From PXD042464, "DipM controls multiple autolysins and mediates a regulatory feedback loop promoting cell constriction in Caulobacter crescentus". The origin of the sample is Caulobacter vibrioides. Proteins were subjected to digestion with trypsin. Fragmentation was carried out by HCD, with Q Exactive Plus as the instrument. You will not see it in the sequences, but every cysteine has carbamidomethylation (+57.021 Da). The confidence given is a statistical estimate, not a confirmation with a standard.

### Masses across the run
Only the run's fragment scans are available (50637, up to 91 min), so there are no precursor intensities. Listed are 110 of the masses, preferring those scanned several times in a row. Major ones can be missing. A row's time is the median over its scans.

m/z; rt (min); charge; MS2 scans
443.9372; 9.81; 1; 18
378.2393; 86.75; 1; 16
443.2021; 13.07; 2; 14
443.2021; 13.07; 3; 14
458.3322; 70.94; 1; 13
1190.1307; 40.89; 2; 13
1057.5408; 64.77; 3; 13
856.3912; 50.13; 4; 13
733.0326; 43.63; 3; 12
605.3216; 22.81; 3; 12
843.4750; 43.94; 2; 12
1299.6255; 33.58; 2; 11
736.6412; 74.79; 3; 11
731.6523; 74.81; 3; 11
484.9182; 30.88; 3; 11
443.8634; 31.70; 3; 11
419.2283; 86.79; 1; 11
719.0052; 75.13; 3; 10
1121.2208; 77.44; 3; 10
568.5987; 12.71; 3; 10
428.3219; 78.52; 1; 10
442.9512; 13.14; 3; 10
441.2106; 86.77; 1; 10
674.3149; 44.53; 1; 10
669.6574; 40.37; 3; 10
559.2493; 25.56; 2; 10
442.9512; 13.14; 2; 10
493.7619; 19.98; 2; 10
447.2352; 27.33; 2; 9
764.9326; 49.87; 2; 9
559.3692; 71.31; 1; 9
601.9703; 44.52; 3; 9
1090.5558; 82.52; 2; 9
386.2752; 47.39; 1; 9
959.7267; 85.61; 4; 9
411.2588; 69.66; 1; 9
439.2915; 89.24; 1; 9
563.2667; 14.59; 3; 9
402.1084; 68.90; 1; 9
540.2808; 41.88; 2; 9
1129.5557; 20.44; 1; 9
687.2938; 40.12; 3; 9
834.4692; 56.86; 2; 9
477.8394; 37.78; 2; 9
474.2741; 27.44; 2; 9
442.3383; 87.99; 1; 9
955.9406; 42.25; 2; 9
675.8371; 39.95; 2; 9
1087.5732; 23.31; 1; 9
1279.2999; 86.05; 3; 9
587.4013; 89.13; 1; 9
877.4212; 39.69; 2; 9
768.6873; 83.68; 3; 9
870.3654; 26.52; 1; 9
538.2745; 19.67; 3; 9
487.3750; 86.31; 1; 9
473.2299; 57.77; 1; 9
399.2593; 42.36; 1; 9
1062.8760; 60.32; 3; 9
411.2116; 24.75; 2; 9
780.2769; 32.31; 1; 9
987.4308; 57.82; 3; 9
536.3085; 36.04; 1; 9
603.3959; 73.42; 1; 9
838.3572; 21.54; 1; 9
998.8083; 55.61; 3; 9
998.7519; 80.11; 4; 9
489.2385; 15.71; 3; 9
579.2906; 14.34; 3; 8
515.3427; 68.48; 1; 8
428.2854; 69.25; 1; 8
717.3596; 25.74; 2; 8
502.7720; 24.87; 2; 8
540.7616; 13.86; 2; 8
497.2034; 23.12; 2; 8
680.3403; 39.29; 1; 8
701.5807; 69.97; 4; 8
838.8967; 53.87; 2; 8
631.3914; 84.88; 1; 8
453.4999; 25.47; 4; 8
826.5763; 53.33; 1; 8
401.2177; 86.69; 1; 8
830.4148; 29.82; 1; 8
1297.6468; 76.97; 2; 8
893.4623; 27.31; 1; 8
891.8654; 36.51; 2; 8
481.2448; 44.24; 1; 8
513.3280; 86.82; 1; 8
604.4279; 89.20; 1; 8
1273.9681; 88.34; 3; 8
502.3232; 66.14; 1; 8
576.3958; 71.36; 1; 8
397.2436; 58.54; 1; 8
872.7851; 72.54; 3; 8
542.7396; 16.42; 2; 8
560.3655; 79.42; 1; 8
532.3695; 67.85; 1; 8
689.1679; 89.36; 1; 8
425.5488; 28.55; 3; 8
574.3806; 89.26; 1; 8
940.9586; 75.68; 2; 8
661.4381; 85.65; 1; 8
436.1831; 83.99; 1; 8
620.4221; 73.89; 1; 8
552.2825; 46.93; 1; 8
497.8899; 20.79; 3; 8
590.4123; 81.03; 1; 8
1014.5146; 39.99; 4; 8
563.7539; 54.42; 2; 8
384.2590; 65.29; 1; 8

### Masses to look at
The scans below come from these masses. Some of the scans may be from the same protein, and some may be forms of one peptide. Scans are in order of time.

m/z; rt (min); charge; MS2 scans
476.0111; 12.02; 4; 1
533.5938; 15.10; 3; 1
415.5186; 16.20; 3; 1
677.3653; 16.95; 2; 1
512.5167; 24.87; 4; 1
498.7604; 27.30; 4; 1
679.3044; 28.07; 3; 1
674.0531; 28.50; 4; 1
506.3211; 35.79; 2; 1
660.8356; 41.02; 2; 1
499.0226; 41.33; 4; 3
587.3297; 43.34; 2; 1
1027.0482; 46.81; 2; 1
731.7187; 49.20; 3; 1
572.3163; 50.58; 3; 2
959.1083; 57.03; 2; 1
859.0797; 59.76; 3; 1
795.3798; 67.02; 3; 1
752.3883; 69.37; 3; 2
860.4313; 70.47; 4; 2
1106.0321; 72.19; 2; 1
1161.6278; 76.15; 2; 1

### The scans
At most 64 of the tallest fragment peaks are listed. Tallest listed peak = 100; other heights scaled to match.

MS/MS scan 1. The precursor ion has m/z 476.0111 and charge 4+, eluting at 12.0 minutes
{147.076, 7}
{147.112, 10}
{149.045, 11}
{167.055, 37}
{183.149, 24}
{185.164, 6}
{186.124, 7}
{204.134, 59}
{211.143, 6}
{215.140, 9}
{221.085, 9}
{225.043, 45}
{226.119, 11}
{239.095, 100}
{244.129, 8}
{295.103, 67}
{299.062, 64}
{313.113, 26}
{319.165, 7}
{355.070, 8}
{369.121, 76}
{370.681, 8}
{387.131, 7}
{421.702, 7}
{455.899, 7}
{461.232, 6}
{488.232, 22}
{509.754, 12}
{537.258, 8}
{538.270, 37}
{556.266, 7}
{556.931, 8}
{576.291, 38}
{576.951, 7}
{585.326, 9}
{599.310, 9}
Suggested sequence: KVLEDKIGPAHHVSADGK
Estimated confidence: strong, 90%
From: NADH-quinone oxidoreductase chain E (nuoE, A0A0H3C808)
Labelled peaks:
{147.076, 7} "?"
{147.112, 10} "y1"
{149.045, 11} "?"
{167.055, 37} "?"
{183.149, 24} "?"
{185.164, 6} "?"
{186.124, 7} "y2-H2O"
{204.134, 59} "y2"
{211.143, 6} "b2-NH3"
{215.140, 9} "?"
{221.085, 9} "?"
{225.043, 45} "?"
{226.119, 11} "int(GPA)"
{239.095, 100} "?"
{244.129, 8} "?"
{295.103, 67} "?"
{299.062, 64} "?"
{313.113, 26} "?"
{319.165, 7} "y3"
{355.070, 8} "?"
{369.121, 76} "?"
{370.681, 8} "?"
{387.131, 7} "?"
{421.702, 7} "?"
{455.899, 7} "?"
{461.232, 6} "y9++"
{488.232, 22} "?"
{509.754, 12} "y10++"
{537.258, 8} "?"
{538.270, 37} "y11++"
{556.266, 7} "?"
{556.931, 8} "?"
{576.291, 38} "y6"
{576.951, 7} "?"
{585.326, 9} "b5"
{599.310, 9} "?"

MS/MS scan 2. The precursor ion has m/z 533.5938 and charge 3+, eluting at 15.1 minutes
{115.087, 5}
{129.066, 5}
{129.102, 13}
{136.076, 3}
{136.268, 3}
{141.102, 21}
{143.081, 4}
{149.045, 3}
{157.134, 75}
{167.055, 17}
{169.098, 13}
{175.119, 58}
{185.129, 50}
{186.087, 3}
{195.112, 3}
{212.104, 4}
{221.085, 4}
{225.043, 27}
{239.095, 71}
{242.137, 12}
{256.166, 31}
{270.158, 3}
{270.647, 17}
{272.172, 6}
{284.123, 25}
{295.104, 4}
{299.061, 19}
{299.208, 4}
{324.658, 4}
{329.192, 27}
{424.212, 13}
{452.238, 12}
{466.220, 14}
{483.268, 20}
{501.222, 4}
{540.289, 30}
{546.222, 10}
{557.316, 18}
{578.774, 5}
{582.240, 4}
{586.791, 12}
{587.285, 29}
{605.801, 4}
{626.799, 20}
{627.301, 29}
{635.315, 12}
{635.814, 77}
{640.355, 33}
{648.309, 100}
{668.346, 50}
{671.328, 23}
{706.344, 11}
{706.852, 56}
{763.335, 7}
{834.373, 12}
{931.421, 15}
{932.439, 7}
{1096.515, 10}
Suggested sequence: RTAPGGQPADPNFDR
Estimated confidence: very strong, 99%
From: Methyltransferase (CCNA_02340, A0A0H3CA74)
Labelled peaks:
{115.087, 5} "?"
{129.066, 5} "?"
{129.102, 13} "?"
{136.076, 3} "?"
{136.268, 3} "?"
{141.102, 21} "?"
{143.081, 4} "?"
{149.045, 3} "?"
{157.134, 75} "?"
{167.055, 17} "?"
{169.098, 13} "?"
{175.119, 58} "y1"
{185.129, 50} "?"
{186.087, 3} "?"
{195.112, 3} "?"
{212.104, 4} "int(PGG)"
{221.085, 4} "?"
{225.043, 27} "?"
{239.095, 71} "?"
{242.137, 12} "b5++"
{256.166, 31} "?"
{270.158, 3} "?"
{270.647, 17} "b6++"
{272.172, 6} "?"
{284.123, 25} "int(PAD)"
{295.104, 4} "?"
{299.061, 19} "?"
{299.208, 4} "?"
{324.658, 4} "y5++"
{329.192, 27} "b3"
{424.212, 13} "?"
{452.238, 12} "?"
{466.220, 14} "y8++"
{483.268, 20} "b5"
{501.222, 4} "?"
{540.289, 30} "b6"
{546.222, 10} "?"
{557.316, 18} "?"
{578.774, 5} "?"
{582.240, 4} "?"
{586.791, 12} "?"
{587.285, 29} "?"
{605.801, 4} "?"
{626.799, 20} "?"
{627.301, 29} "?"
{635.315, 12} "?"
{635.814, 77} "?"
{640.355, 33} "a7"
{648.309, 100} "y5"
{668.346, 50} "b7"
{671.328, 23} "?"
{706.344, 11} "?"
{706.852, 56} "?"
{763.335, 7} "y6"
{834.373, 12} "y7"
{931.421, 15} "y8"
{932.439, 7} "?"
{1096.515, 10} "?"

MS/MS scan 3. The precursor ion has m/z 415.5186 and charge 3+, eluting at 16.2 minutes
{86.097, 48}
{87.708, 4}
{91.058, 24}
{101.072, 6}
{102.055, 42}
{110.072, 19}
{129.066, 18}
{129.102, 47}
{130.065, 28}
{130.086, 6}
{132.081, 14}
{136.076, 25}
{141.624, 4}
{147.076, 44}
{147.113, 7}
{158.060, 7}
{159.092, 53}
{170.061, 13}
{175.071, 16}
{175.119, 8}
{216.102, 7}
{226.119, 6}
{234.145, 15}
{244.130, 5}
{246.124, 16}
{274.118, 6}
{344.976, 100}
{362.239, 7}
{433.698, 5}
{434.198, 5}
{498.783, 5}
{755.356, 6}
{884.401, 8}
Suggested sequence: SSWEDYDKSK
Estimated confidence: very strong, 99%
From: NAD-specific glutamate dehydrogenase GdhZ (gdhZ, A0A0H3C571)
Labelled peaks:
{86.097, 48} "?"
{87.708, 4} "?"
{91.058, 24} "?"
{101.072, 6} "?"
{102.055, 42} "immonium E"
{110.072, 19} "?"
{129.066, 18} "?"
{129.102, 47} "y1-H2O"
{130.065, 28} "?"
{130.086, 6} "y1-NH3"
{132.081, 14} "?"
{136.076, 25} "immonium Y"
{141.624, 4} "?"
{147.076, 44} "a2"
{147.113, 7} "y1"
{158.060, 7} "?"
{159.092, 53} "immonium W"
{170.061, 13} "?"
{175.071, 16} "b2"
{175.119, 8} "?"
{216.102, 7} "?"
{226.119, 6} "?"
{234.145, 15} "y2"
{244.130, 5} "?"
{246.124, 16} "?"
{274.118, 6} "?"
{344.976, 100} "?"
{362.239, 7} "y3"
{433.698, 5} "y7-H2O++"
{434.198, 5} "y7-H2O++ iso1"
{498.783, 5} "?"
{755.356, 6} "y6"
{884.401, 8} "y7"

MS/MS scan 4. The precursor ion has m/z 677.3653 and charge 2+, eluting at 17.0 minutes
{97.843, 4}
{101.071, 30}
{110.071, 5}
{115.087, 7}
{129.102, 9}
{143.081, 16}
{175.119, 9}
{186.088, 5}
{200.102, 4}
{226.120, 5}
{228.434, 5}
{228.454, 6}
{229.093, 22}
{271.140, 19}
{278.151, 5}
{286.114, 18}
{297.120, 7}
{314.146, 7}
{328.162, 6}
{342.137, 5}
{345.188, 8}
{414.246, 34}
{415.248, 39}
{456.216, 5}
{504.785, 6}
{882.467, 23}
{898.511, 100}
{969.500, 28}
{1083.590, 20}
Suggested sequence: AAQGQPQTANIVR
Estimated confidence: strong, 90%
From: Pilus assembly ATPase CpaF (cpaF, A0A0H3CDS2)
Labelled peaks:
{97.843, 4} "?"
{101.071, 30} "immonium Q"
{110.071, 5} "?"
{115.087, 7} "a2"
{129.102, 9} "?"
{143.081, 16} "b2"
{175.119, 9} "y1"
{186.088, 5} "int(QG)"
{200.102, 4} "int(AQ)"
{226.120, 5} "int(QP)"
{228.434, 5} "?"
{228.454, 6} "?"
{229.093, 22} "?"
{271.140, 19} "b3"
{278.151, 5} "?"
{286.114, 18} "?"
{297.120, 7} "?"
{314.146, 7} "int(QGQ)"
{328.162, 6} "b4"
{342.137, 5} "?"
{345.188, 8} "?"
{414.246, 34} "?"
{415.248, 39} "?"
{456.216, 5} "b5"
{504.785, 6} "y9-H2O++"
{882.467, 23} "?"
{898.511, 100} "y8"
{969.500, 28} "?"
{1083.590, 20} "y10"

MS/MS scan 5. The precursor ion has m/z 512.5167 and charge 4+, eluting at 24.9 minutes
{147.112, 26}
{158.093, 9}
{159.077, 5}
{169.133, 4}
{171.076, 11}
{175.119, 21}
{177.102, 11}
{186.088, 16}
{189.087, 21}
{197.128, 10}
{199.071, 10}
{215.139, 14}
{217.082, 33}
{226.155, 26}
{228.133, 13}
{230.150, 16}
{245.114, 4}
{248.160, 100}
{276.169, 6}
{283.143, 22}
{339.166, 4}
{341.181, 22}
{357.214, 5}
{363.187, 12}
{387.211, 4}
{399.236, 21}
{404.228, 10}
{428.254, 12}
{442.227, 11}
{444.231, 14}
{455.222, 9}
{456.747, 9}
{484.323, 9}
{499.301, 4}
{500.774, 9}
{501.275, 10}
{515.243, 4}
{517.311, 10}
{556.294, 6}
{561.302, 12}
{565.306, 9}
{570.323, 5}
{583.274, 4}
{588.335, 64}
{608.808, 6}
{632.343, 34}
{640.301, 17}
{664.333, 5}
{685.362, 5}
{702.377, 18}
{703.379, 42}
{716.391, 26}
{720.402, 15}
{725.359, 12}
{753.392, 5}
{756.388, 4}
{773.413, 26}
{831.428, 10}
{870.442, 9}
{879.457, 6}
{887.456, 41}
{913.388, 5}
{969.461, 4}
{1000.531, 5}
Suggested sequence: AGFKLDAQSEINANPKDTK
Estimated confidence: very strong, 99%
From: Methyltransferase (CCNA_02340, A0A0H3CA74)
Labelled peaks:
{147.112, 26} "y1"
{158.093, 9} "int(NA-CO)"
{159.077, 5} "?"
{169.133, 4} "?"
{171.076, 11} "?"
{175.119, 21} "?"
{177.102, 11} "?"
{186.088, 16} "int(NA)"
{189.087, 21} "int(SE-CO)"
{197.128, 10} "?"
{199.071, 10} "int(SE-H2O)"
{215.139, 14} "?"
{217.082, 33} "int(SE)"
{226.155, 26} "int(PK)"
{228.133, 13} "int(IN)"
{230.150, 16} "y2-H2O"
{245.114, 4} "?"
{248.160, 100} "y2"
{276.169, 6} "int(FK)"
{283.143, 22} "?"
{339.166, 4} "?"
{341.181, 22} "int(PKD)"
{357.214, 5} "int(KLD)"
{363.187, 12} "y3"
{387.211, 4} "y7++"
{399.236, 21} "?"
{404.228, 10} "b4"
{428.254, 12} "?"
{442.227, 11} "int(PKDT)"
{444.231, 14} "y8++"
{455.222, 9} "int(NPKD)"
{456.747, 9} "?"
{484.323, 9} "?"
{499.301, 4} "b5-H2O"
{500.774, 9} "y9++"
{501.275, 10} "y9++ iso1"
{515.243, 4} "?"
{517.311, 10} "b5"
{556.294, 6} "y10-H2O++"
{561.302, 12} "?"
{565.306, 9} "?"
{570.323, 5} "y5-H2O"
{583.274, 4} "?"
{588.335, 64} "y5"
{608.808, 6} "y11++"
{632.343, 34} "b6"
{640.301, 17} "?"
{664.333, 5} "b13-H2O++"
{685.362, 5} "b7-H2O"
{702.377, 18} "y6"
{703.379, 42} "b7"
{716.391, 26} "?"
{720.402, 15} "?"
{725.359, 12} "?"
{753.392, 5} "?"
{756.388, 4} "y7-NH3"
{773.413, 26} "y7"
{831.428, 10} "b8"
{870.442, 9} "?"
{879.457, 6} "?"
{887.456, 41} "y8"
{913.388, 5} "?"
{969.461, 4} "?"
{1000.531, 5} "y9"

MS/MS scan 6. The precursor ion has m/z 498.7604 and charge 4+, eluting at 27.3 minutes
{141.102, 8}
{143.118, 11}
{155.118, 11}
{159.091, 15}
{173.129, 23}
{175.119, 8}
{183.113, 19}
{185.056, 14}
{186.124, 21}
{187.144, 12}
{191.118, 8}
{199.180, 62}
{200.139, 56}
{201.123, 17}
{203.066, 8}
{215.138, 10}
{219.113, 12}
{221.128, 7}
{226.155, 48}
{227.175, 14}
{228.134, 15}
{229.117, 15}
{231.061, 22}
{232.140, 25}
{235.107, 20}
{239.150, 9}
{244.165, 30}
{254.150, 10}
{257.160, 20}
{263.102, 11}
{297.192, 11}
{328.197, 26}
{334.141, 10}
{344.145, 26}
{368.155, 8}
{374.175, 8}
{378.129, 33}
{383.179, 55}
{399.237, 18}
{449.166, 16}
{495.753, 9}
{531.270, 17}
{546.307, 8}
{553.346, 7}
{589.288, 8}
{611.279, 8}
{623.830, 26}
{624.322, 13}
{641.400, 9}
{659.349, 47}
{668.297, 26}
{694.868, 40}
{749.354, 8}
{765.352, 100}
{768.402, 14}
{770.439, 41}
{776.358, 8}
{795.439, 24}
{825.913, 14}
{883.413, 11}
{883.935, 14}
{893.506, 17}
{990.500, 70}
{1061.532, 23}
Suggested sequence: ILDDFAAGKAPKPGSYEGR
Estimated confidence: very strong, 99%
From: NADH-quinone oxidoreductase chain E (nuoE, A0A0H3C808)
Labelled peaks:
{141.102, 8} "?"
{143.118, 11} "?"
{155.118, 11} "?"
{159.091, 15} "?"
{173.129, 23} "?"
{175.119, 8} "y1"
{183.113, 19} "?"
{185.056, 14} "?"
{186.124, 21} "int(GK)"
{187.144, 12} "?"
{191.118, 8} "int(FA-CO)"
{199.180, 62} "a2"
{200.139, 56} "int(KA)"
{201.123, 17} "int(LD-CO)"
{203.066, 8} "int(DD-CO)"
{215.138, 10} "?"
{219.113, 12} "int(FA)"
{221.128, 7} "?"
{226.155, 48} "int(PK)"
{227.175, 14} "b2"
{228.134, 15} "?"
{229.117, 15} "int(LD)"
{231.061, 22} "int(DD)"
{232.140, 25} "y2"
{235.107, 20} "int(DF-CO)"
{239.150, 9} "?"
{244.165, 30} "?"
{254.150, 10} "?"
{257.160, 20} "int(AGK)"
{263.102, 11} "int(DF)"
{297.192, 11} "int(KAP)"
{328.197, 26} "int(AAGK)"
{334.141, 10} "int(DFA)"
{344.145, 26} "int(LDD)"
{368.155, 8} "?"
{374.175, 8} "y7-H2O++"
{378.129, 33} "int(DDF)"
{383.179, 55} "y7++"
{399.237, 18} "?"
{449.166, 16} "int(DDFA)"
{495.753, 9} "y9++"
{531.270, 17} "y10++"
{546.307, 8} "?"
{553.346, 7} "?"
{589.288, 8} "y17+++"
{611.279, 8} "y5"
{623.830, 26} "y12++"
{624.322, 13} "?"
{641.400, 9} "?"
{659.349, 47} "y13++"
{668.297, 26} "y6"
{694.868, 40} "y14++"
{749.354, 8} "?"
{765.352, 100} "y7"
{768.402, 14} "y15++"
{770.439, 41} "?"
{776.358, 8} "?"
{795.439, 24} "?"
{825.913, 14} "y16++"
{883.413, 11} "?"
{883.935, 14} "?"
{893.506, 17} "?"
{990.500, 70} "y9"
{1061.532, 23} "y10"

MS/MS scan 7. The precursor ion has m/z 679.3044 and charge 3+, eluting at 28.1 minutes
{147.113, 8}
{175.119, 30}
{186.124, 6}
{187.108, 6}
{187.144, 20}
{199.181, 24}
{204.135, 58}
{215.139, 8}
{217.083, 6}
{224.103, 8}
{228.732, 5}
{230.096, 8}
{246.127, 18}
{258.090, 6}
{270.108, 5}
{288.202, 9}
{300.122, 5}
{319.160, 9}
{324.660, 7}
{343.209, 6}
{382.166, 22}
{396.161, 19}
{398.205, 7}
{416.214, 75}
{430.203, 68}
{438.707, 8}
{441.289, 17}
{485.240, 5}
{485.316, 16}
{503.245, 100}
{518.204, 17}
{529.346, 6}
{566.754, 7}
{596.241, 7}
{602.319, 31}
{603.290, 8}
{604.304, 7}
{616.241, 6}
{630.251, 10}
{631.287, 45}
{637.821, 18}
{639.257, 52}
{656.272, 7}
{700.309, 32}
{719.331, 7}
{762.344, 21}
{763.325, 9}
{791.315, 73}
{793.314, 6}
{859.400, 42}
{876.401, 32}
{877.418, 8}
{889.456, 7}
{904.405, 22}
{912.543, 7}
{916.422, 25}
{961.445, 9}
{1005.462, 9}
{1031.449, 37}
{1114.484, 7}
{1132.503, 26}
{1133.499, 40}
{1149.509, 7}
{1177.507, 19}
Suggested sequence: MDRDICITN(+0.98)GPCVSPDGK
Estimated confidence: very strong, 99%
From: D-xylonolactone lactonase (xylC, Q9A9Z1)
Labelled peaks:
{147.113, 8} "y1"
{175.119, 30} "?"
{186.124, 6} "y2-H2O"
{187.108, 6} "y2-NH3"
{187.144, 20} "int(IT-CO)"
{199.181, 24} "?"
{204.135, 58} "y2"
{215.139, 8} "int(IT)"
{217.083, 6} "int(TN(+0.98))"
{224.103, 8} "?"
{228.732, 5} "?"
{230.096, 8} "int(PC-CO)"
{246.127, 18} "?"
{258.090, 6} "int(PC)"
{270.108, 5} "int(N(+0.98)GP)"
{288.202, 9} "?"
{300.122, 5} "int(SPD)"
{319.160, 9} "y3"
{324.660, 7} "?"
{343.209, 6} "?"
{382.166, 22} "?"
{396.161, 19} "b6++"
{398.205, 7} "y4-H2O"
{416.214, 75} "y4"
{430.203, 68} "y8++"
{438.707, 8} "?"
{441.289, 17} "?"
{485.240, 5} "y5-H2O"
{485.316, 16} "?"
{503.245, 100} "y5"
{518.204, 17} "b4"
{529.346, 6} "?"
{566.754, 7} "y11++"
{596.241, 7} "?"
{602.319, 31} "y6"
{603.290, 8} "a5"
{604.304, 7} "?"
{616.241, 6} "?"
{630.251, 10} "?"
{631.287, 45} "b5"
{637.821, 18} "?"
{639.257, 52} "?"
{656.272, 7} "int(PCVSPD)"
{700.309, 32} "?"
{719.331, 7} "?"
{762.344, 21} "y7"
{763.325, 9} "a6"
{791.315, 73} "b6"
{793.314, 6} "?"
{859.400, 42} "y8"
{876.401, 32} "?"
{877.418, 8} "?"
{889.456, 7} "?"
{904.405, 22} "b7"
{912.543, 7} "?"
{916.422, 25} "y9"
{961.445, 9} "?"
{1005.462, 9} "b8"
{1031.449, 37} "y10"
{1114.484, 7} "y11-H2O"
{1132.503, 26} "y11"
{1133.499, 40} "?"
{1149.509, 7} "a10"
{1177.507, 19} "b10"

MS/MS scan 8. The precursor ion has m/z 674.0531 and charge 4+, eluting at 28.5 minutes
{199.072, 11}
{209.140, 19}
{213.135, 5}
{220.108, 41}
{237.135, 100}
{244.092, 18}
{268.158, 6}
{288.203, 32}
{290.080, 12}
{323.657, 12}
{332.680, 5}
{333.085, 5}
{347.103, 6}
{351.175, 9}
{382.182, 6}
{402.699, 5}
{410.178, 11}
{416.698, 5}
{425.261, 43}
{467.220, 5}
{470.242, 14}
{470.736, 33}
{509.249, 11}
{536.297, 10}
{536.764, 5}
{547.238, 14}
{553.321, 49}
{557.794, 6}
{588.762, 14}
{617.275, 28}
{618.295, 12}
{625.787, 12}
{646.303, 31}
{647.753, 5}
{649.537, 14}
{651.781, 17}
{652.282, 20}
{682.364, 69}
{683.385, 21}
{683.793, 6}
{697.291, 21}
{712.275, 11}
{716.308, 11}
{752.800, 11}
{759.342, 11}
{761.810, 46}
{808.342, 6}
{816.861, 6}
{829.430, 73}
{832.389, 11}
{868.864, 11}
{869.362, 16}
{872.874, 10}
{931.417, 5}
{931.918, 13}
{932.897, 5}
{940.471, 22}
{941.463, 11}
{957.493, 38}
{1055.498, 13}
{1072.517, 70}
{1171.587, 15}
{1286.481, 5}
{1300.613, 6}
Suggested sequence: VHNTGHWTQDGCEVDQFEQHIR
Estimated confidence: very strong, 99%
From: N5-carboxyaminoimidazole ribonucleotide synthase (purK, A0A0H3CBG8)
Labelled peaks:
{199.072, 11} "?"
{209.140, 19} "a2"
{213.135, 5} "y3++"
{220.108, 41} "?"
{237.135, 100} "b2"
{244.092, 18} "int(QD)"
{268.158, 6} "?"
{288.203, 32} "y2"
{290.080, 12} "int(CE)"
{323.657, 12} "b6++"
{332.680, 5} "y5-H2O++"
{333.085, 5} "int(DGC)"
{347.103, 6} "int(GCE)"
{351.175, 9} "b3"
{382.182, 6} "?"
{402.699, 5} "?"
{410.178, 11} "int(HNTG)"
{416.698, 5} "b7++"
{425.261, 43} "y3"
{467.220, 5} "b8++"
{470.242, 14} "y7-H2O++"
{470.736, 33} "y7-NH3++"
{509.249, 11} "b5"
{536.297, 10} "y4-NH3"
{536.764, 5} "y8++"
{547.238, 14} "?"
{553.321, 49} "y4"
{557.794, 6} "?"
{588.762, 14} "b10++"
{617.275, 28} "b11++"
{618.295, 12} "?"
{625.787, 12} "?"
{646.303, 31} "b6"
{647.753, 5} "?"
{649.537, 14} "?"
{651.781, 17} "?"
{652.282, 20} "?"
{682.364, 69} "y5"
{683.385, 21} "?"
{683.793, 6} "?"
{697.291, 21} "b12++"
{712.275, 11} "?"
{716.308, 11} "?"
{752.800, 11} "b13-H2O++"
{759.342, 11} "y12++"
{761.810, 46} "b13++"
{808.342, 6} "y13-NH3++"
{816.861, 6} "y13++"
{829.430, 73} "y6"
{832.389, 11} "b7"
{868.864, 11} "b15++"
{869.362, 16} "b15++ iso1"
{872.874, 10} "?"
{931.417, 5} "y15++"
{931.918, 13} "?"
{932.897, 5} "b16++"
{940.471, 22} "y7-NH3"
{941.463, 11} "?"
{957.493, 38} "y7"
{1055.498, 13} "y8-NH3"
{1072.517, 70} "y8"
{1171.587, 15} "y9"
{1286.481, 5} "?"
{1300.613, 6} "y10"

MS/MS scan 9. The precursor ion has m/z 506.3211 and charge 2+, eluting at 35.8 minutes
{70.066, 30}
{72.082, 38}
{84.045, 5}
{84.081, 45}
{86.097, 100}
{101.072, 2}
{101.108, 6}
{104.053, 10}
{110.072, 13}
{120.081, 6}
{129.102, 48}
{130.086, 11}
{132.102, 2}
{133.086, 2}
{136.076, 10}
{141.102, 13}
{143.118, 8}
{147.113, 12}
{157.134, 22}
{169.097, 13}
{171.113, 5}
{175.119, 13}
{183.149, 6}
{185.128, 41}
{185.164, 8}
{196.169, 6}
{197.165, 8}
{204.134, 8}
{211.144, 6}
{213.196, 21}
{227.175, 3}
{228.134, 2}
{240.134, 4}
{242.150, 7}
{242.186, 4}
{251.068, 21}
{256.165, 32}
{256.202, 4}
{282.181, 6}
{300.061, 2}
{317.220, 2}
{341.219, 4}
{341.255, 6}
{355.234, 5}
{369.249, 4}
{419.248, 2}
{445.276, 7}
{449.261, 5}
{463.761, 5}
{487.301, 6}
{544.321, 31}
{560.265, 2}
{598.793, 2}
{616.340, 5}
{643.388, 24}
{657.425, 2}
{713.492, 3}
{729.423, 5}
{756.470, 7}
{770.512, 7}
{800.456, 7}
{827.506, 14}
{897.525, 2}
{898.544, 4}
Suggested sequence: LAALVGAIQR
Estimated confidence: very strong, 99%
From: NAD-specific glutamate dehydrogenase GdhZ (gdhZ, A0A0H3C571)
Labelled peaks:
{70.066, 30} "?"
{72.082, 38} "immonium V"
{84.045, 5} "immonium Q-NH3"
{84.081, 45} "?"
{86.097, 100} "immonium L/I"
{101.072, 2} "immonium Q"
{101.108, 6} "?"
{104.053, 10} "?"
{110.072, 13} "?"
{120.081, 6} "?"
{129.102, 48} "?"
{130.086, 11} "?"
{132.102, 2} "?"
{133.086, 2} "?"
{136.076, 10} "?"
{141.102, 13} "?"
{143.118, 8} "?"
{147.113, 12} "?"
{157.134, 22} "a2"
{169.097, 13} "?"
{171.113, 5} "?"
{175.119, 13} "y1"
{183.149, 6} "?"
{185.128, 41} "b2"
{185.164, 8} "?"
{196.169, 6} "?"
{197.165, 8} "?"
{204.134, 8} "?"
{211.144, 6} "?"
{213.196, 21} "?"
{227.175, 3} "?"
{228.134, 2} "int(VGA)"
{240.134, 4} "?"
{242.150, 7} "int(IQ)"
{242.186, 4} "?"
{251.068, 21} "?"
{256.165, 32} "b3"
{256.202, 4} "?"
{282.181, 6} "?"
{300.061, 2} "?"
{317.220, 2} "?"
{341.219, 4} "int(ALVG)"
{341.255, 6} "a4"
{355.234, 5} "int(AALV)"
{369.249, 4} "b4"
{419.248, 2} "?"
{445.276, 7} "?"
{449.261, 5} "?"
{463.761, 5} "?"
{487.301, 6} "y4"
{544.321, 31} "y5"
{560.265, 2} "?"
{598.793, 2} "?"
{616.340, 5} "?"
{643.388, 24} "y6"
{657.425, 2} "?"
{713.492, 3} "?"
{729.423, 5} "?"
{756.470, 7} "y7"
{770.512, 7} "?"
{800.456, 7} "?"
{827.506, 14} "y8"
{897.525, 2} "?"
{898.544, 4} "y9"

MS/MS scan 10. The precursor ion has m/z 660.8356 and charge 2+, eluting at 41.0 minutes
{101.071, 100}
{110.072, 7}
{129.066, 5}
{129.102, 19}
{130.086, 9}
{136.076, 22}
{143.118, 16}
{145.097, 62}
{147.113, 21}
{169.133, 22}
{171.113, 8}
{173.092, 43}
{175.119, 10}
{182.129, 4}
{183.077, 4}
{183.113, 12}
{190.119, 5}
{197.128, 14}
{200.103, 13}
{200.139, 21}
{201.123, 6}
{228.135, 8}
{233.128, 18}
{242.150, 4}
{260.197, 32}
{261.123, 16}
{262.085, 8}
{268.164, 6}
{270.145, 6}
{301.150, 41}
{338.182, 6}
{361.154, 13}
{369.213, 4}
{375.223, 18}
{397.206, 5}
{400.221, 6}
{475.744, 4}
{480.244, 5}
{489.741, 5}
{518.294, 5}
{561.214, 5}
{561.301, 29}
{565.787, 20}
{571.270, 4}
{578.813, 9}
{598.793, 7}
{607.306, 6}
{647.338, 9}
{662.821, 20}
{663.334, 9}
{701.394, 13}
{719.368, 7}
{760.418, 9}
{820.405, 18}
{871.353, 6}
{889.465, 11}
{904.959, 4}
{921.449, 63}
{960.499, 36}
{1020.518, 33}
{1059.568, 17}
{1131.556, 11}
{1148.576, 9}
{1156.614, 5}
Suggested sequence: TAQVTCVWDLK
Estimated confidence: very strong, 99%
From: D-xylonolactone lactonase (xylC, Q9A9Z1)
Labelled peaks:
{101.071, 100} "immonium Q"
{110.072, 7} "?"
{129.066, 5} "?"
{129.102, 19} "y1-H2O"
{130.086, 9} "y1-NH3"
{136.076, 22} "?"
{143.118, 16} "?"
{145.097, 62} "a2"
{147.113, 21} "y1"
{169.133, 22} "?"
{171.113, 8} "?"
{173.092, 43} "b2"
{175.119, 10} "?"
{182.129, 4} "?"
{183.077, 4} "?"
{183.113, 12} "int(VT-H2O)"
{190.119, 5} "?"
{197.128, 14} "?"
{200.103, 13} "int(AQ)"
{200.139, 21} "int(QV-CO)"
{201.123, 6} "int(VT)"
{228.135, 8} "int(QV)"
{233.128, 18} "?"
{242.150, 4} "?"
{260.197, 32} "y2"
{261.123, 16} "?"
{262.085, 8} "int(TC)"
{268.164, 6} "?"
{270.145, 6} "?"
{301.150, 41} "b3"
{338.182, 6} "?"
{361.154, 13} "int(VTC)"
{369.213, 4} "?"
{375.223, 18} "y3"
{397.206, 5} "?"
{400.221, 6} "b4"
{475.744, 4} "?"
{480.244, 5} "?"
{489.741, 5} "?"
{518.294, 5} "?"
{561.214, 5} "int(CVWD)"
{561.301, 29} "y4"
{565.787, 20} "y9-H2O++"
{571.270, 4} "?"
{578.813, 9} "?"
{598.793, 7} "?"
{607.306, 6} "?"
{647.338, 9} "?"
{662.821, 20} "?"
{663.334, 9} "?"
{701.394, 13} "?"
{719.368, 7} "?"
{760.418, 9} "?"
{820.405, 18} "y6"
{871.353, 6} "?"
{889.465, 11} "?"
{904.959, 4} "?"
{921.449, 63} "y7"
{960.499, 36} "?"
{1020.518, 33} "y8"
{1059.568, 17} "?"
{1131.556, 11} "y9-NH3"
{1148.576, 9} "y9"
{1156.614, 5} "?"
Probable second peptide in the scan: YPVAEIEETIR (2+, m/z 660.35): 175.119 -> y1; 261.123 -> b2; 518.294 -> y4; 647.338 -> y5; 760.418 -> y6; 889.465 -> y7; 960.499 -> y8; 1059.568 -> y9; 1156.614 -> y10

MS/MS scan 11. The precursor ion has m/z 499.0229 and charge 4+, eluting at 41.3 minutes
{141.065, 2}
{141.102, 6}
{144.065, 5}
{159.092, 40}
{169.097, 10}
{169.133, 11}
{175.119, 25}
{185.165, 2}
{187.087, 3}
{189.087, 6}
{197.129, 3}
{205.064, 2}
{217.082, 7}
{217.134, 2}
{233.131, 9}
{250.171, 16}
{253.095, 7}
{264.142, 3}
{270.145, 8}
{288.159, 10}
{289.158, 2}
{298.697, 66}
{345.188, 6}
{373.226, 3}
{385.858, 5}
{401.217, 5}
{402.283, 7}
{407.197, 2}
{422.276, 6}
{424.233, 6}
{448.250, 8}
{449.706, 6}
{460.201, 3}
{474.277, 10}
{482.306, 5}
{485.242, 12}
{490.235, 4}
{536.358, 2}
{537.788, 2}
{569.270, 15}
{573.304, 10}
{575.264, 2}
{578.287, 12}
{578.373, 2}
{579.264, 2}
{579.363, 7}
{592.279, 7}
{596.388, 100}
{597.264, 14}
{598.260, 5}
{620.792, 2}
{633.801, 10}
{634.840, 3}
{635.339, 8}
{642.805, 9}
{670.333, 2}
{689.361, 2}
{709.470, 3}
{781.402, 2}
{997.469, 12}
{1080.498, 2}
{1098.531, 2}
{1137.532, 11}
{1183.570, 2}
Suggested sequence: DTKDHPFGVWTLPPVKR
Estimated confidence: very strong, 99%
From: Methyltransferase (CCNA_02340, A0A0H3CA74)
Labelled peaks:
{141.065, 2} "?"
{141.102, 6} "?"
{144.065, 5} "?"
{159.092, 40} "immonium W"
{169.097, 10} "?"
{169.133, 11} "int(PV-CO)"
{175.119, 25} "y1"
{185.165, 2} "?"
{187.087, 3} "?"
{189.087, 6} "a2"
{197.129, 3} "int(PV)"
{205.064, 2} "?"
{217.082, 7} "b2"
{217.134, 2} "?"
{233.131, 9} "?"
{250.171, 16} "y4++"
{253.095, 7} "int(DH)"
{264.142, 3} "?"
{270.145, 8} "?"
{288.159, 10} "?"
{289.158, 2} "?"
{298.697, 66} "y5++"
{345.188, 6} "?"
{373.226, 3} "?"
{385.858, 5} "?"
{401.217, 5} "int(WTL)"
{402.283, 7} "y3"
{407.197, 2} "?"
{422.276, 6} "int(PPVK)"
{424.233, 6} "?"
{448.250, 8} "?"
{449.706, 6} "b8++"
{460.201, 3} "b4"
{474.277, 10} "?"
{482.306, 5} "y4-NH3"
{485.242, 12} "?"
{490.235, 4} "b9-H2O++"
{536.358, 2} "?"
{537.788, 2} "?"
{569.270, 15} "a5"
{573.304, 10} "?"
{575.264, 2} "?"
{578.287, 12} "?"
{578.373, 2} "?"
{579.264, 2} "?"
{579.363, 7} "y5-NH3"
{592.279, 7} "b10++"
{596.388, 100} "y5"
{597.264, 14} "b5"
{598.260, 5} "?"
{620.792, 2} "?"
{633.801, 10} "b11-H2O++"
{634.840, 3} "?"
{635.339, 8} "?"
{642.805, 9} "b11++"
{670.333, 2} "?"
{689.361, 2} "?"
{709.470, 3} "y6"
{781.402, 2} "?"
{997.469, 12} "b9"
{1080.498, 2} "?"
{1098.531, 2} "?"
{1137.532, 11} "?"
{1183.570, 2} "?"

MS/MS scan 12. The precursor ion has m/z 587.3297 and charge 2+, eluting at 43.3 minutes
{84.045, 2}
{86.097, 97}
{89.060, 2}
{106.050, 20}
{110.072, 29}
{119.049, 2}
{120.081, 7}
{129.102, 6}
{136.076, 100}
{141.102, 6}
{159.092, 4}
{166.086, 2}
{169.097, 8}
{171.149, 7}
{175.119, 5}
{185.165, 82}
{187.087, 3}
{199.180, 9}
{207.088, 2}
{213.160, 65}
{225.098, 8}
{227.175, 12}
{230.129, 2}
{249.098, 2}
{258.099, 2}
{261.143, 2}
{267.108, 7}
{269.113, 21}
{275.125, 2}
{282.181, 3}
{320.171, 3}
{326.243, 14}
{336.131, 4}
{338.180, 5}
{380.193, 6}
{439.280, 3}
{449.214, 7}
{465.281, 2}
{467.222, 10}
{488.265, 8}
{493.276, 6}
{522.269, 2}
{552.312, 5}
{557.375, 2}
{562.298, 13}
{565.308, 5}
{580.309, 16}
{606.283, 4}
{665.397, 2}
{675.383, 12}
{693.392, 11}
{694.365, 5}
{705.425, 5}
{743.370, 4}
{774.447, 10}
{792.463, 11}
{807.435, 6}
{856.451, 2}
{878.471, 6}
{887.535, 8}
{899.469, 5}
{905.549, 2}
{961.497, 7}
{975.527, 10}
Suggested sequence: VVPALEGLGYR
Estimated confidence: weak, 40%
Labelled peaks:
{84.045, 2} "immonium E-H2O"
{86.097, 97} "immonium L/I"
{89.060, 2} "?"
{106.050, 20} "?"
{110.072, 29} "?"
{119.049, 2} "?"
{120.081, 7} "?"
{129.102, 6} "?"
{136.076, 100} "immonium Y"
{141.102, 6} "?"
{159.092, 4} "?"
{166.086, 2} "?"
{169.097, 8} "?"
{171.149, 7} "a2"
{175.119, 5} "y1"
{185.165, 82} "?"
{187.087, 3} "?"
{199.180, 9} "?"
{207.088, 2} "?"
{213.160, 65} "?"
{225.098, 8} "?"
{227.175, 12} "?"
{230.129, 2} "?"
{249.098, 2} "?"
{258.099, 2} "?"
{261.143, 2} "?"
{267.108, 7} "?"
{269.113, 21} "?"
{275.125, 2} "?"
{282.181, 3} "int(PAL)"
{320.171, 3} "y2-H2O"
{326.243, 14} "?"
{336.131, 4} "?"
{338.180, 5} "y2"
{380.193, 6} "?"
{439.280, 3} "?"
{449.214, 7} "?"
{465.281, 2} "?"
{467.222, 10} "?"
{488.265, 8} "y9++"
{493.276, 6} "?"
{522.269, 2} "?"
{552.312, 5} "?"
{557.375, 2} "?"
{562.298, 13} "?"
{565.308, 5} "y5"
{580.309, 16} "?"
{606.283, 4} "?"
{665.397, 2} "?"
{675.383, 12} "?"
{693.392, 11} "?"
{694.365, 5} "?"
{705.425, 5} "?"
{743.370, 4} "?"
{774.447, 10} "?"
{792.463, 11} "?"
{807.435, 6} "y7"
{856.451, 2} "?"
{878.471, 6} "y8"
{887.535, 8} "?"
{899.469, 5} "?"
{905.549, 2} "?"
{961.497, 7} "?"
{975.527, 10} "y9"

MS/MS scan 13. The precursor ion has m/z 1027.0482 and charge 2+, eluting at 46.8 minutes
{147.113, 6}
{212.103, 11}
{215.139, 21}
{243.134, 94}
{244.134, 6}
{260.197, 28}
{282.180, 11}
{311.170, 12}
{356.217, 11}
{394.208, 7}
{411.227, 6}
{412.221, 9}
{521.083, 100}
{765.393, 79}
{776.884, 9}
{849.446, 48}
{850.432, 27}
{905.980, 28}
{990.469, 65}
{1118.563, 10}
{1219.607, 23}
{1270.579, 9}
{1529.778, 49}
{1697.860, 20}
Suggested sequence: IELPAPNVTKPCFGGPDLK
Estimated confidence: strong, 90%
From: D-xylonolactone lactonase (xylC, Q9A9Z1)
Labelled peaks:
{147.113, 6} "y1"
{212.103, 11} "int(PN)"
{215.139, 21} "a2"
{243.134, 94} "b2"
{244.134, 6} "?"
{260.197, 28} "y2"
{282.180, 11} "int(LPA)"
{311.170, 12} "int(PNV)"
{356.217, 11} "b3"
{394.208, 7} "?"
{411.227, 6} "?"
{412.221, 9} "int(PNVT)"
{521.083, 100} "?"
{765.393, 79} "y14++"
{776.884, 9} "?"
{849.446, 48} "?"
{850.432, 27} "?"
{905.980, 28} "y17++"
{990.469, 65} "y9"
{1118.563, 10} "y10"
{1219.607, 23} "y11"
{1270.579, 9} "?"
{1529.778, 49} "y14"
{1697.860, 20} "y16"

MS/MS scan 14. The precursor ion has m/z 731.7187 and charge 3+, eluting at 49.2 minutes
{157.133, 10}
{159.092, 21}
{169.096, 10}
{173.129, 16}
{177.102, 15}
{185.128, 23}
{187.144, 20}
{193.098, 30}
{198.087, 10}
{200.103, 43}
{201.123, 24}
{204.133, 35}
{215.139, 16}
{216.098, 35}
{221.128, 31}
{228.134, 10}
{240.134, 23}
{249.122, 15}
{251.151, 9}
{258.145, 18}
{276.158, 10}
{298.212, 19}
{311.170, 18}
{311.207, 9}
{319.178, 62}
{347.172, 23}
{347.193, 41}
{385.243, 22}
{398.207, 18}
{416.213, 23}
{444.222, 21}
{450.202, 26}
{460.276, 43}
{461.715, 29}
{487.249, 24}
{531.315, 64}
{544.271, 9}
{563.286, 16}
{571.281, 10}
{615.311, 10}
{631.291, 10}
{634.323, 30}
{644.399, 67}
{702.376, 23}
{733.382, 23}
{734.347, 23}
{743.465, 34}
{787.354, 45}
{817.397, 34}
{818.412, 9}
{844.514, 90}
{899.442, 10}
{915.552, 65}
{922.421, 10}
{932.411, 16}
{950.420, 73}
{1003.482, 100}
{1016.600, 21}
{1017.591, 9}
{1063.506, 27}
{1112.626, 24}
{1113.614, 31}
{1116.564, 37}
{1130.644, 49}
Suggested sequence: SEKAAGADGYLNTATVIAIAEK
Estimated confidence: very strong, 99%
From: Methyltransferase (CCNA_02340, A0A0H3CA74)
Labelled peaks:
{157.133, 10} "int(IA-CO)"
{159.092, 21} "?"
{169.096, 10} "?"
{173.129, 16} "int(TV-CO)"
{177.102, 15} "?"
{185.128, 23} "int(IA)"
{187.144, 20} "?"
{193.098, 30} "?"
{198.087, 10} "int(NT-H2O)"
{200.103, 43} "int(AAG)"
{201.123, 24} "int(TV)"
{204.133, 35} "?"
{215.139, 16} "?"
{216.098, 35} "int(NT)"
{221.128, 31} "?"
{228.134, 10} "int(LN)"
{240.134, 23} "?"
{249.122, 15} "?"
{251.151, 9} "?"
{258.145, 18} "y2-H2O"
{276.158, 10} "y2"
{298.212, 19} "int(IAI)"
{311.170, 18} "?"
{311.207, 9} "?"
{319.178, 62} "?"
{347.172, 23} "?"
{347.193, 41} "y3"
{385.243, 22} "int(ATVI)"
{398.207, 18} "b4-H2O"
{416.213, 23} "b4"
{444.222, 21} "?"
{450.202, 26} "?"
{460.276, 43} "y4"
{461.715, 29} "?"
{487.249, 24} "b5"
{531.315, 64} "y5"
{544.271, 9} "b6"
{563.286, 16} "?"
{571.281, 10} "?"
{615.311, 10} "b7"
{631.291, 10} "b13-NH3++"
{634.323, 30} "?"
{644.399, 67} "y6"
{702.376, 23} "?"
{733.382, 23} "?"
{734.347, 23} "?"
{743.465, 34} "y7"
{787.354, 45} "b9"
{817.397, 34} "?"
{818.412, 9} "?"
{844.514, 90} "y8"
{899.442, 10} "?"
{915.552, 65} "y9"
{922.421, 10} "a10"
{932.411, 16} "b10-H2O"
{950.420, 73} "b10"
{1003.482, 100} "?"
{1016.600, 21} "y10"
{1017.591, 9} "?"
{1063.506, 27} "b11"
{1112.626, 24} "y11-H2O"
{1113.614, 31} "y11-NH3"
{1116.564, 37} "?"
{1130.644, 49} "y11"

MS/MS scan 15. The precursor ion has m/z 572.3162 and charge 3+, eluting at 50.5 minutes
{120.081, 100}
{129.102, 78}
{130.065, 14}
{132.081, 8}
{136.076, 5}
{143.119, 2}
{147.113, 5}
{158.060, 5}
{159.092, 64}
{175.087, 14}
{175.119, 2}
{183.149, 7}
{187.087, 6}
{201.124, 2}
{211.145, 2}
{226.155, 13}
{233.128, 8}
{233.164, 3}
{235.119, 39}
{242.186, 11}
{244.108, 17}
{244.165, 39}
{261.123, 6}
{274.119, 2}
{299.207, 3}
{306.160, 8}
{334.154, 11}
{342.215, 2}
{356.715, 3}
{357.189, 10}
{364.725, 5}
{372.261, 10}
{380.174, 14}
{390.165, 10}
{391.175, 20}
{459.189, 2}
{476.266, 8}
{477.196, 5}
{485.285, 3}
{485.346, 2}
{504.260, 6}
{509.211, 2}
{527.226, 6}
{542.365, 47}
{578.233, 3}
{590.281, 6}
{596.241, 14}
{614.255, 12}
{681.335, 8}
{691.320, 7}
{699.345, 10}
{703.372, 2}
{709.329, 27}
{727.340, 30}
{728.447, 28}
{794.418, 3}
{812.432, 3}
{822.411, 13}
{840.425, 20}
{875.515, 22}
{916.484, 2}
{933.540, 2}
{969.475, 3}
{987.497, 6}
Suggested sequence: HPYESLIFWGLKPK
Estimated confidence: very strong, 99%
From: Methyltransferase (CCNA_02340, A0A0H3CA74)
Labelled peaks:
{120.081, 100} "immonium F"
{129.102, 78} "y1-H2O"
{130.065, 14} "?"
{132.081, 8} "?"
{136.076, 5} "immonium Y"
{143.119, 2} "?"
{147.113, 5} "y1"
{158.060, 5} "?"
{159.092, 64} "immonium W"
{175.087, 14} "?"
{175.119, 2} "?"
{183.149, 7} "?"
{187.087, 6} "?"
{201.124, 2} "int(SL)"
{211.145, 2} "?"
{226.155, 13} "y2-H2O"
{233.128, 8} "int(PY-CO)"
{233.164, 3} "?"
{235.119, 39} "b2"
{242.186, 11} "int(LK)"
{244.108, 17} "int(WG)"
{244.165, 39} "y2"
{261.123, 6} "int(PY)"
{274.119, 2} "?"
{299.207, 3} "int(GLK)"
{306.160, 8} "int(FW-CO)"
{334.154, 11} "int(FW)"
{342.215, 2} "?"
{356.715, 3} "?"
{357.189, 10} "int(WGL)"
{364.725, 5} "y6++"
{372.261, 10} "y3"
{380.174, 14} "b3-H2O"
{390.165, 10} "int(PYE)"
{391.175, 20} "int(FWG)"
{459.189, 2} "?"
{476.266, 8} "?"
{477.196, 5} "int(PYES)"
{485.285, 3} "int(WGLK)"
{485.346, 2} "y4"
{504.260, 6} "int(IFWG)"
{509.211, 2} "b4-H2O"
{527.226, 6} "b4"
{542.365, 47} "y5"
{578.233, 3} "?"
{590.281, 6} "int(PYESL)"
{596.241, 14} "b5-H2O"
{614.255, 12} "b5"
{681.335, 8} "?"
{691.320, 7} "?"
{699.345, 10} "a6"
{703.372, 2} "?"
{709.329, 27} "b6-H2O"
{727.340, 30} "b6"
{728.447, 28} "y6"
{794.418, 3} "?"
{812.432, 3} "a7"
{822.411, 13} "b7-H2O"
{840.425, 20} "b7"
{875.515, 22} "y7"
{916.484, 2} "?"
{933.540, 2} "?"
{969.475, 3} "b8-H2O"
{987.497, 6} "b8"

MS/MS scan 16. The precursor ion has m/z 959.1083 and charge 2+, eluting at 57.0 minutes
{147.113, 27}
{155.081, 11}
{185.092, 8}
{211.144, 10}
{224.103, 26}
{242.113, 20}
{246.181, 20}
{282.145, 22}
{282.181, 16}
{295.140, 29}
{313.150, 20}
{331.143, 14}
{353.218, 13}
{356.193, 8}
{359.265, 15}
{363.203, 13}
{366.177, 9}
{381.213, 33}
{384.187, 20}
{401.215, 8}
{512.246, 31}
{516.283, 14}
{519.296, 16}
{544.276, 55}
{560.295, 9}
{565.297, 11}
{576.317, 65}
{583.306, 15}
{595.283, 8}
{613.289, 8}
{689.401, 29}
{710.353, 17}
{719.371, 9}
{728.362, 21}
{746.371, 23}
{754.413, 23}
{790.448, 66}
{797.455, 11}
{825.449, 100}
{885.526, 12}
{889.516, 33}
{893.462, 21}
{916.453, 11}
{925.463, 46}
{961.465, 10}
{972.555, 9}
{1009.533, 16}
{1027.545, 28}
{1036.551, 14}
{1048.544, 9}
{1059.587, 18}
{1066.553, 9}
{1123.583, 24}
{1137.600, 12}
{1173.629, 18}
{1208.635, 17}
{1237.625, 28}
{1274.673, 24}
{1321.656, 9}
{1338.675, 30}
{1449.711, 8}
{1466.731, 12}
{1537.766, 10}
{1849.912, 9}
Suggested sequence: no peptide assigned
Part of the spectrum fits: TTPPSVYPLAPGSAAQTNSM(+15.99)VTLGCLVK (3+, m/z 959.49): 147.113 -> y1; 246.181 -> y2; 359.265 -> y3; 519.296 -> y4; 576.317 -> y5; 583.306 -> b6; 689.401 -> y6; 746.371 -> b7; 790.448 -> y7; 889.516 -> y8; 1027.545 -> b10; 1036.551 -> y9; 1123.583 -> y10; 1237.625 -> y11; 1338.675 -> y12; 1466.731 -> y13; 1537.766 -> y14; 1849.912 -> y18

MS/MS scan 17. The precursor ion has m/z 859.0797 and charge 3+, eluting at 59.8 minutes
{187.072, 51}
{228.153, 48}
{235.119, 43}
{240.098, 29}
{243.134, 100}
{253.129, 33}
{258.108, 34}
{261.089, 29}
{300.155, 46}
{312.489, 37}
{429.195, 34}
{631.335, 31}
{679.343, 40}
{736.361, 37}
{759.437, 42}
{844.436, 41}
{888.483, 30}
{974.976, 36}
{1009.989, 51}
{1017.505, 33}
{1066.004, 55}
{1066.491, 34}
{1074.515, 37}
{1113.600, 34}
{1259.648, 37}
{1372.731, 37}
Suggested sequence: ADLEQAEMEWLELEEKKENLAG
Estimated confidence: very strong, 99%
From: ATP-binding protein Uup (uup, Q45978)
Labelled peaks:
{187.072, 51} "b2"
{228.153, 48} "?"
{235.119, 43} "?"
{240.098, 29} "int(EQ-H2O)"
{243.134, 100} "int(LE)"
{253.129, 33} "?"
{258.108, 34} "int(EQ)"
{261.089, 29} "int(EM)"
{300.155, 46} "b3"
{312.489, 37} "?"
{429.195, 34} "b4"
{631.335, 31} "y6"
{679.343, 40} "?"
{736.361, 37} "?"
{759.437, 42} "y7"
{844.436, 41} "y14++"
{888.483, 30} "y8"
{974.976, 36} "?"
{1009.989, 51} "y17++"
{1017.505, 33} "y9"
{1066.004, 55} "?"
{1066.491, 34} "?"
{1074.515, 37} "?"
{1113.600, 34} "?"
{1259.648, 37} "y11"
{1372.731, 37} "y12"

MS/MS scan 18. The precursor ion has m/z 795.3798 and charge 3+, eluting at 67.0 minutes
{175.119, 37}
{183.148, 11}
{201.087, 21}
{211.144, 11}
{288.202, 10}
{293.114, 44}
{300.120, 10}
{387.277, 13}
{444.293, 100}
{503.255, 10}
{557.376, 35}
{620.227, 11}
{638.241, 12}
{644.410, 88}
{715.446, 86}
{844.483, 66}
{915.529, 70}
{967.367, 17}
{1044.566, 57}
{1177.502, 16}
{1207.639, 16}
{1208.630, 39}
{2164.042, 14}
Suggested sequence: SSDGGYAAEEPLYEAEASLGVLR
Estimated confidence: very strong, 99%
From: NAD-specific glutamate dehydrogenase GdhZ (gdhZ, A0A0H3C571)
Labelled peaks:
{175.119, 37} "y1"
{183.148, 11} "int(PL-CO)"
{201.087, 21} "int(AE)"
{211.144, 11} "int(PL)"
{288.202, 10} "y2"
{293.114, 44} "int(YE)"
{300.120, 10} "?"
{387.277, 13} "y3"
{444.293, 100} "y4"
{503.255, 10} "?"
{557.376, 35} "y5"
{620.227, 11} "b7-H2O"
{638.241, 12} "b7"
{644.410, 88} "y6"
{715.446, 86} "y7"
{844.483, 66} "y8"
{915.529, 70} "y9"
{967.367, 17} "b10"
{1044.566, 57} "y10"
{1177.502, 16} "b12"
{1207.639, 16} "y11"
{1208.630, 39} "?"
{2164.042, 14} "?"

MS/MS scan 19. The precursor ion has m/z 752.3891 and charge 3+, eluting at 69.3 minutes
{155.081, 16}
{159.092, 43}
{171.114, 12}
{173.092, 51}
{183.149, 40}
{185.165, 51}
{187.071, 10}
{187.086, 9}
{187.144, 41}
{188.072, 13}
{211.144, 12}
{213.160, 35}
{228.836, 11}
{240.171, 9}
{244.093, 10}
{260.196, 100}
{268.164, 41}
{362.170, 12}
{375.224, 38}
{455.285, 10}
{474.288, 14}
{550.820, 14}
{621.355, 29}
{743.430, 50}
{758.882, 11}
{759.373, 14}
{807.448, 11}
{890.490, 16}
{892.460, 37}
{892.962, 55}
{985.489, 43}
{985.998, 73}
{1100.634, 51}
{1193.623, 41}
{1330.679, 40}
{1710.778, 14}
Suggested sequence: ATLGEGPIWHGDTLWFVDIK
Estimated confidence: very strong, 99%
From: D-xylonolactone lactonase (xylC, Q9A9Z1)
Labelled peaks:
{155.081, 16} "b2-H2O"
{159.092, 43} "immonium W"
{171.114, 12} "int(LG)"
{173.092, 51} "b2"
{183.149, 40} "int(PI-CO)"
{185.165, 51} "?"
{187.071, 10} "int(GE)"
{187.086, 9} "?"
{187.144, 41} "?"
{188.072, 13} "?"
{211.144, 12} "int(PI)"
{213.160, 35} "?"
{228.836, 11} "?"
{240.171, 9} "?"
{244.093, 10} "int(GEG)"
{260.196, 100} "y2"
{268.164, 41} "b3-H2O"
{362.170, 12} "int(FVD)"
{375.224, 38} "y3"
{455.285, 10} "?"
{474.288, 14} "y4"
{550.820, 14} "?"
{621.355, 29} "y5"
{743.430, 50} "?"
{758.882, 11} "y12++"
{759.373, 14} "?"
{807.448, 11} "y6"
{890.490, 16} "?"
{892.460, 37} "y15++"
{892.962, 55} "y15++ iso1"
{985.489, 43} "y17++"
{985.998, 73} "y17++ iso1"
{1100.634, 51} "?"
{1193.623, 41} "y10"
{1330.679, 40} "y11"
{1710.778, 14} "?"

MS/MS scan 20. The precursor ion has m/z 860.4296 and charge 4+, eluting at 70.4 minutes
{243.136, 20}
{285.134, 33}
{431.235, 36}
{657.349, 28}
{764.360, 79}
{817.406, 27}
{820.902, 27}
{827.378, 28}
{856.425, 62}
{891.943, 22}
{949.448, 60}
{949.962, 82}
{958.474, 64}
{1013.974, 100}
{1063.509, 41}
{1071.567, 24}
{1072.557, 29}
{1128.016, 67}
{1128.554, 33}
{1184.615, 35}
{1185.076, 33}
Suggested sequence: FHPATGFSLLLEVEDAALNNRPNDATVDAQGR
Estimated confidence: strong, 90%
From: D-xylonolactone lactonase (xylC, Q9A9Z1)
Labelled peaks:
{243.136, 20} "?"
{285.134, 33} "b2"
{431.235, 36} "y4"
{657.349, 28} "b12++"
{764.360, 79} "y14++"
{817.406, 27} "y8"
{820.902, 27} "y15++"
{827.378, 28} "b8-H2O"
{856.425, 62} "y16++"
{891.943, 22} "y17++"
{949.448, 60} "y18++"
{949.962, 82} "?"
{958.474, 64} "b9"
{1013.974, 100} "y19++"
{1063.509, 41} "y20++"
{1071.567, 24} "b10"
{1072.557, 29} "?"
{1128.016, 67} "y21++"
{1128.554, 33} "?"
{1184.615, 35} "?"
{1185.076, 33} "?"

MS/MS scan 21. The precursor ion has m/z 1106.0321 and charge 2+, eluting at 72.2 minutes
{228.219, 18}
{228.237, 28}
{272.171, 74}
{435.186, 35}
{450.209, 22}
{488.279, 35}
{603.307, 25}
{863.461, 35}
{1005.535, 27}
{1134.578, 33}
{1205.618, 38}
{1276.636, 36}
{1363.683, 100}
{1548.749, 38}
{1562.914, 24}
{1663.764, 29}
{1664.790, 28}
Suggested sequence: DVYGLDGQSAAEAAFIDALER
Estimated confidence: very strong, 99%
From: DNA polymerase III, delta' subunit (CCNA_01899, A0A0H3C919)
Labelled peaks:
{228.219, 18} "?"
{228.237, 28} "?"
{272.171, 74} "?"
{435.186, 35} "b4"
{450.209, 22} "?"
{488.279, 35} "y4"
{603.307, 25} "y5"
{863.461, 35} "y7"
{1005.535, 27} "y9"
{1134.578, 33} "y10"
{1205.618, 38} "y11"
{1276.636, 36} "y12"
{1363.683, 100} "y13"
{1548.749, 38} "y15"
{1562.914, 24} "?"
{1663.764, 29} "?"
{1664.790, 28} "?"

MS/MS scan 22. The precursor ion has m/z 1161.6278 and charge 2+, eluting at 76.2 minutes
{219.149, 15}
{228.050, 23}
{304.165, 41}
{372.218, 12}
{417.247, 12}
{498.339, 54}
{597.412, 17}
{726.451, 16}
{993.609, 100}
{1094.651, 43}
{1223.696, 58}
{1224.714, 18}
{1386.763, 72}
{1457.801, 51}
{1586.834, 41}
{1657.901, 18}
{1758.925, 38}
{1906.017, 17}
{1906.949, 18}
Suggested sequence: FVGLFTAEAYETPAVEVPLIR
Estimated confidence: very strong, 99%
From: NAD-specific glutamate dehydrogenase GdhZ (gdhZ, A0A0H3C571)
Labelled peaks:
{219.149, 15} "a2"
{228.050, 23} "?"
{304.165, 41} "b3"
{372.218, 12} "?"
{417.247, 12} "b4"
{498.339, 54} "y4"
{597.412, 17} "y5"
{726.451, 16} "y6"
{993.609, 100} "y9"
{1094.651, 43} "y10"
{1223.696, 58} "y11"
{1224.714, 18} "?"
{1386.763, 72} "y12"
{1457.801, 51} "y13"
{1586.834, 41} "y14"
{1657.901, 18} "?"
{1758.925, 38} "y16"
{1906.017, 17} "y17"
{1906.949, 18} "?"

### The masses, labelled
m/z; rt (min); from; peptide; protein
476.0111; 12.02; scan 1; KVLEDKIGPAHHVSADGK; nuoE
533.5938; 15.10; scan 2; RTAPGGQPADPNFDR; Methyltransferase (A0A0H3CA74)
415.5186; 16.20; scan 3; SSWEDYDKSK; gdhZ
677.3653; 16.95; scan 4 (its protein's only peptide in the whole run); AAQGQPQTANIVR; cpaF (rests on one peptide)
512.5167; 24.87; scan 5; AGFKLDAQSEINANPKDTK; Methyltransferase (A0A0H3CA74)
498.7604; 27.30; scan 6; ILDDFAAGKAPKPGSYEGR; nuoE
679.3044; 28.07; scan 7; MDRDICITN(+0.98)GPCVSPDGK; xylC
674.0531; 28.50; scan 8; VHNTGHWTQDGCEVDQFEQHIR; purK
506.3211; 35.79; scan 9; LAALVGAIQR; gdhZ
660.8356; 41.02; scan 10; TAQVTCVWDLK; xylC
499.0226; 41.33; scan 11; DTKDHPFGVWTLPPVKR; Methyltransferase (A0A0H3CA74)
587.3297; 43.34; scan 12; VVPALEGLGYR (only a guess); -
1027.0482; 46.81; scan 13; IELPAPNVTKPCFGGPDLK; xylC
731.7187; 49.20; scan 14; SEKAAGADGYLNTATVIAIAEK; Methyltransferase (A0A0H3CA74)
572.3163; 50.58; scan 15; HPYESLIFWGLKPK; Methyltransferase (A0A0H3CA74)
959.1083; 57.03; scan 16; no label; -
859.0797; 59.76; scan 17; ADLEQAEMEWLELEEKKENLAG; uup
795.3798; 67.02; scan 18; SSDGGYAAEEPLYEAEASLGVLR; gdhZ
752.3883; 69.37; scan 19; ATLGEGPIWHGDTLWFVDIK; xylC
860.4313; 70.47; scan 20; FHPATGFSLLLEVEDAALNNRPNDATVDAQGR; xylC
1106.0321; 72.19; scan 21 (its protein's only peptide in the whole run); DVYGLDGQSAAEAAFIDALER; DNA polymerase III, delta' subunit (A0A0H3C919) (rests on one peptide)
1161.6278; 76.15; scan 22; FVGLFTAEAYETPAVEVPLIR; gdhZ

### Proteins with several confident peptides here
- Scans 1 and 6: 2 peptides of NADH-quinone oxidoreductase chain E (nuoE, A0A0H3C808). These scans cover residues 112-129 and 165-183 of its 228 residues.
- Scans 2, 5, 11, 14 and 15: 5 peptides of Methyltransferase (CCNA_02340, A0A0H3CA74). These scans cover residues 50-63 and 192-260 of its 280 residues.
- Scans 3, 9, 18 and 22: 4 peptides of NAD-specific glutamate dehydrogenase GdhZ (gdhZ, A0A0H3C571). These scans cover residues 221-243, 310-330, 736-745 and 1026-1035 of its 1607 residues.
- Scans 7, 10, 13, 19 and 20: 5 peptides of D-xylonolactone lactonase (xylC, Q9A9Z1). These scans cover residues 2-32, 78-109, 137-154 and 228-246 of its 289 residues.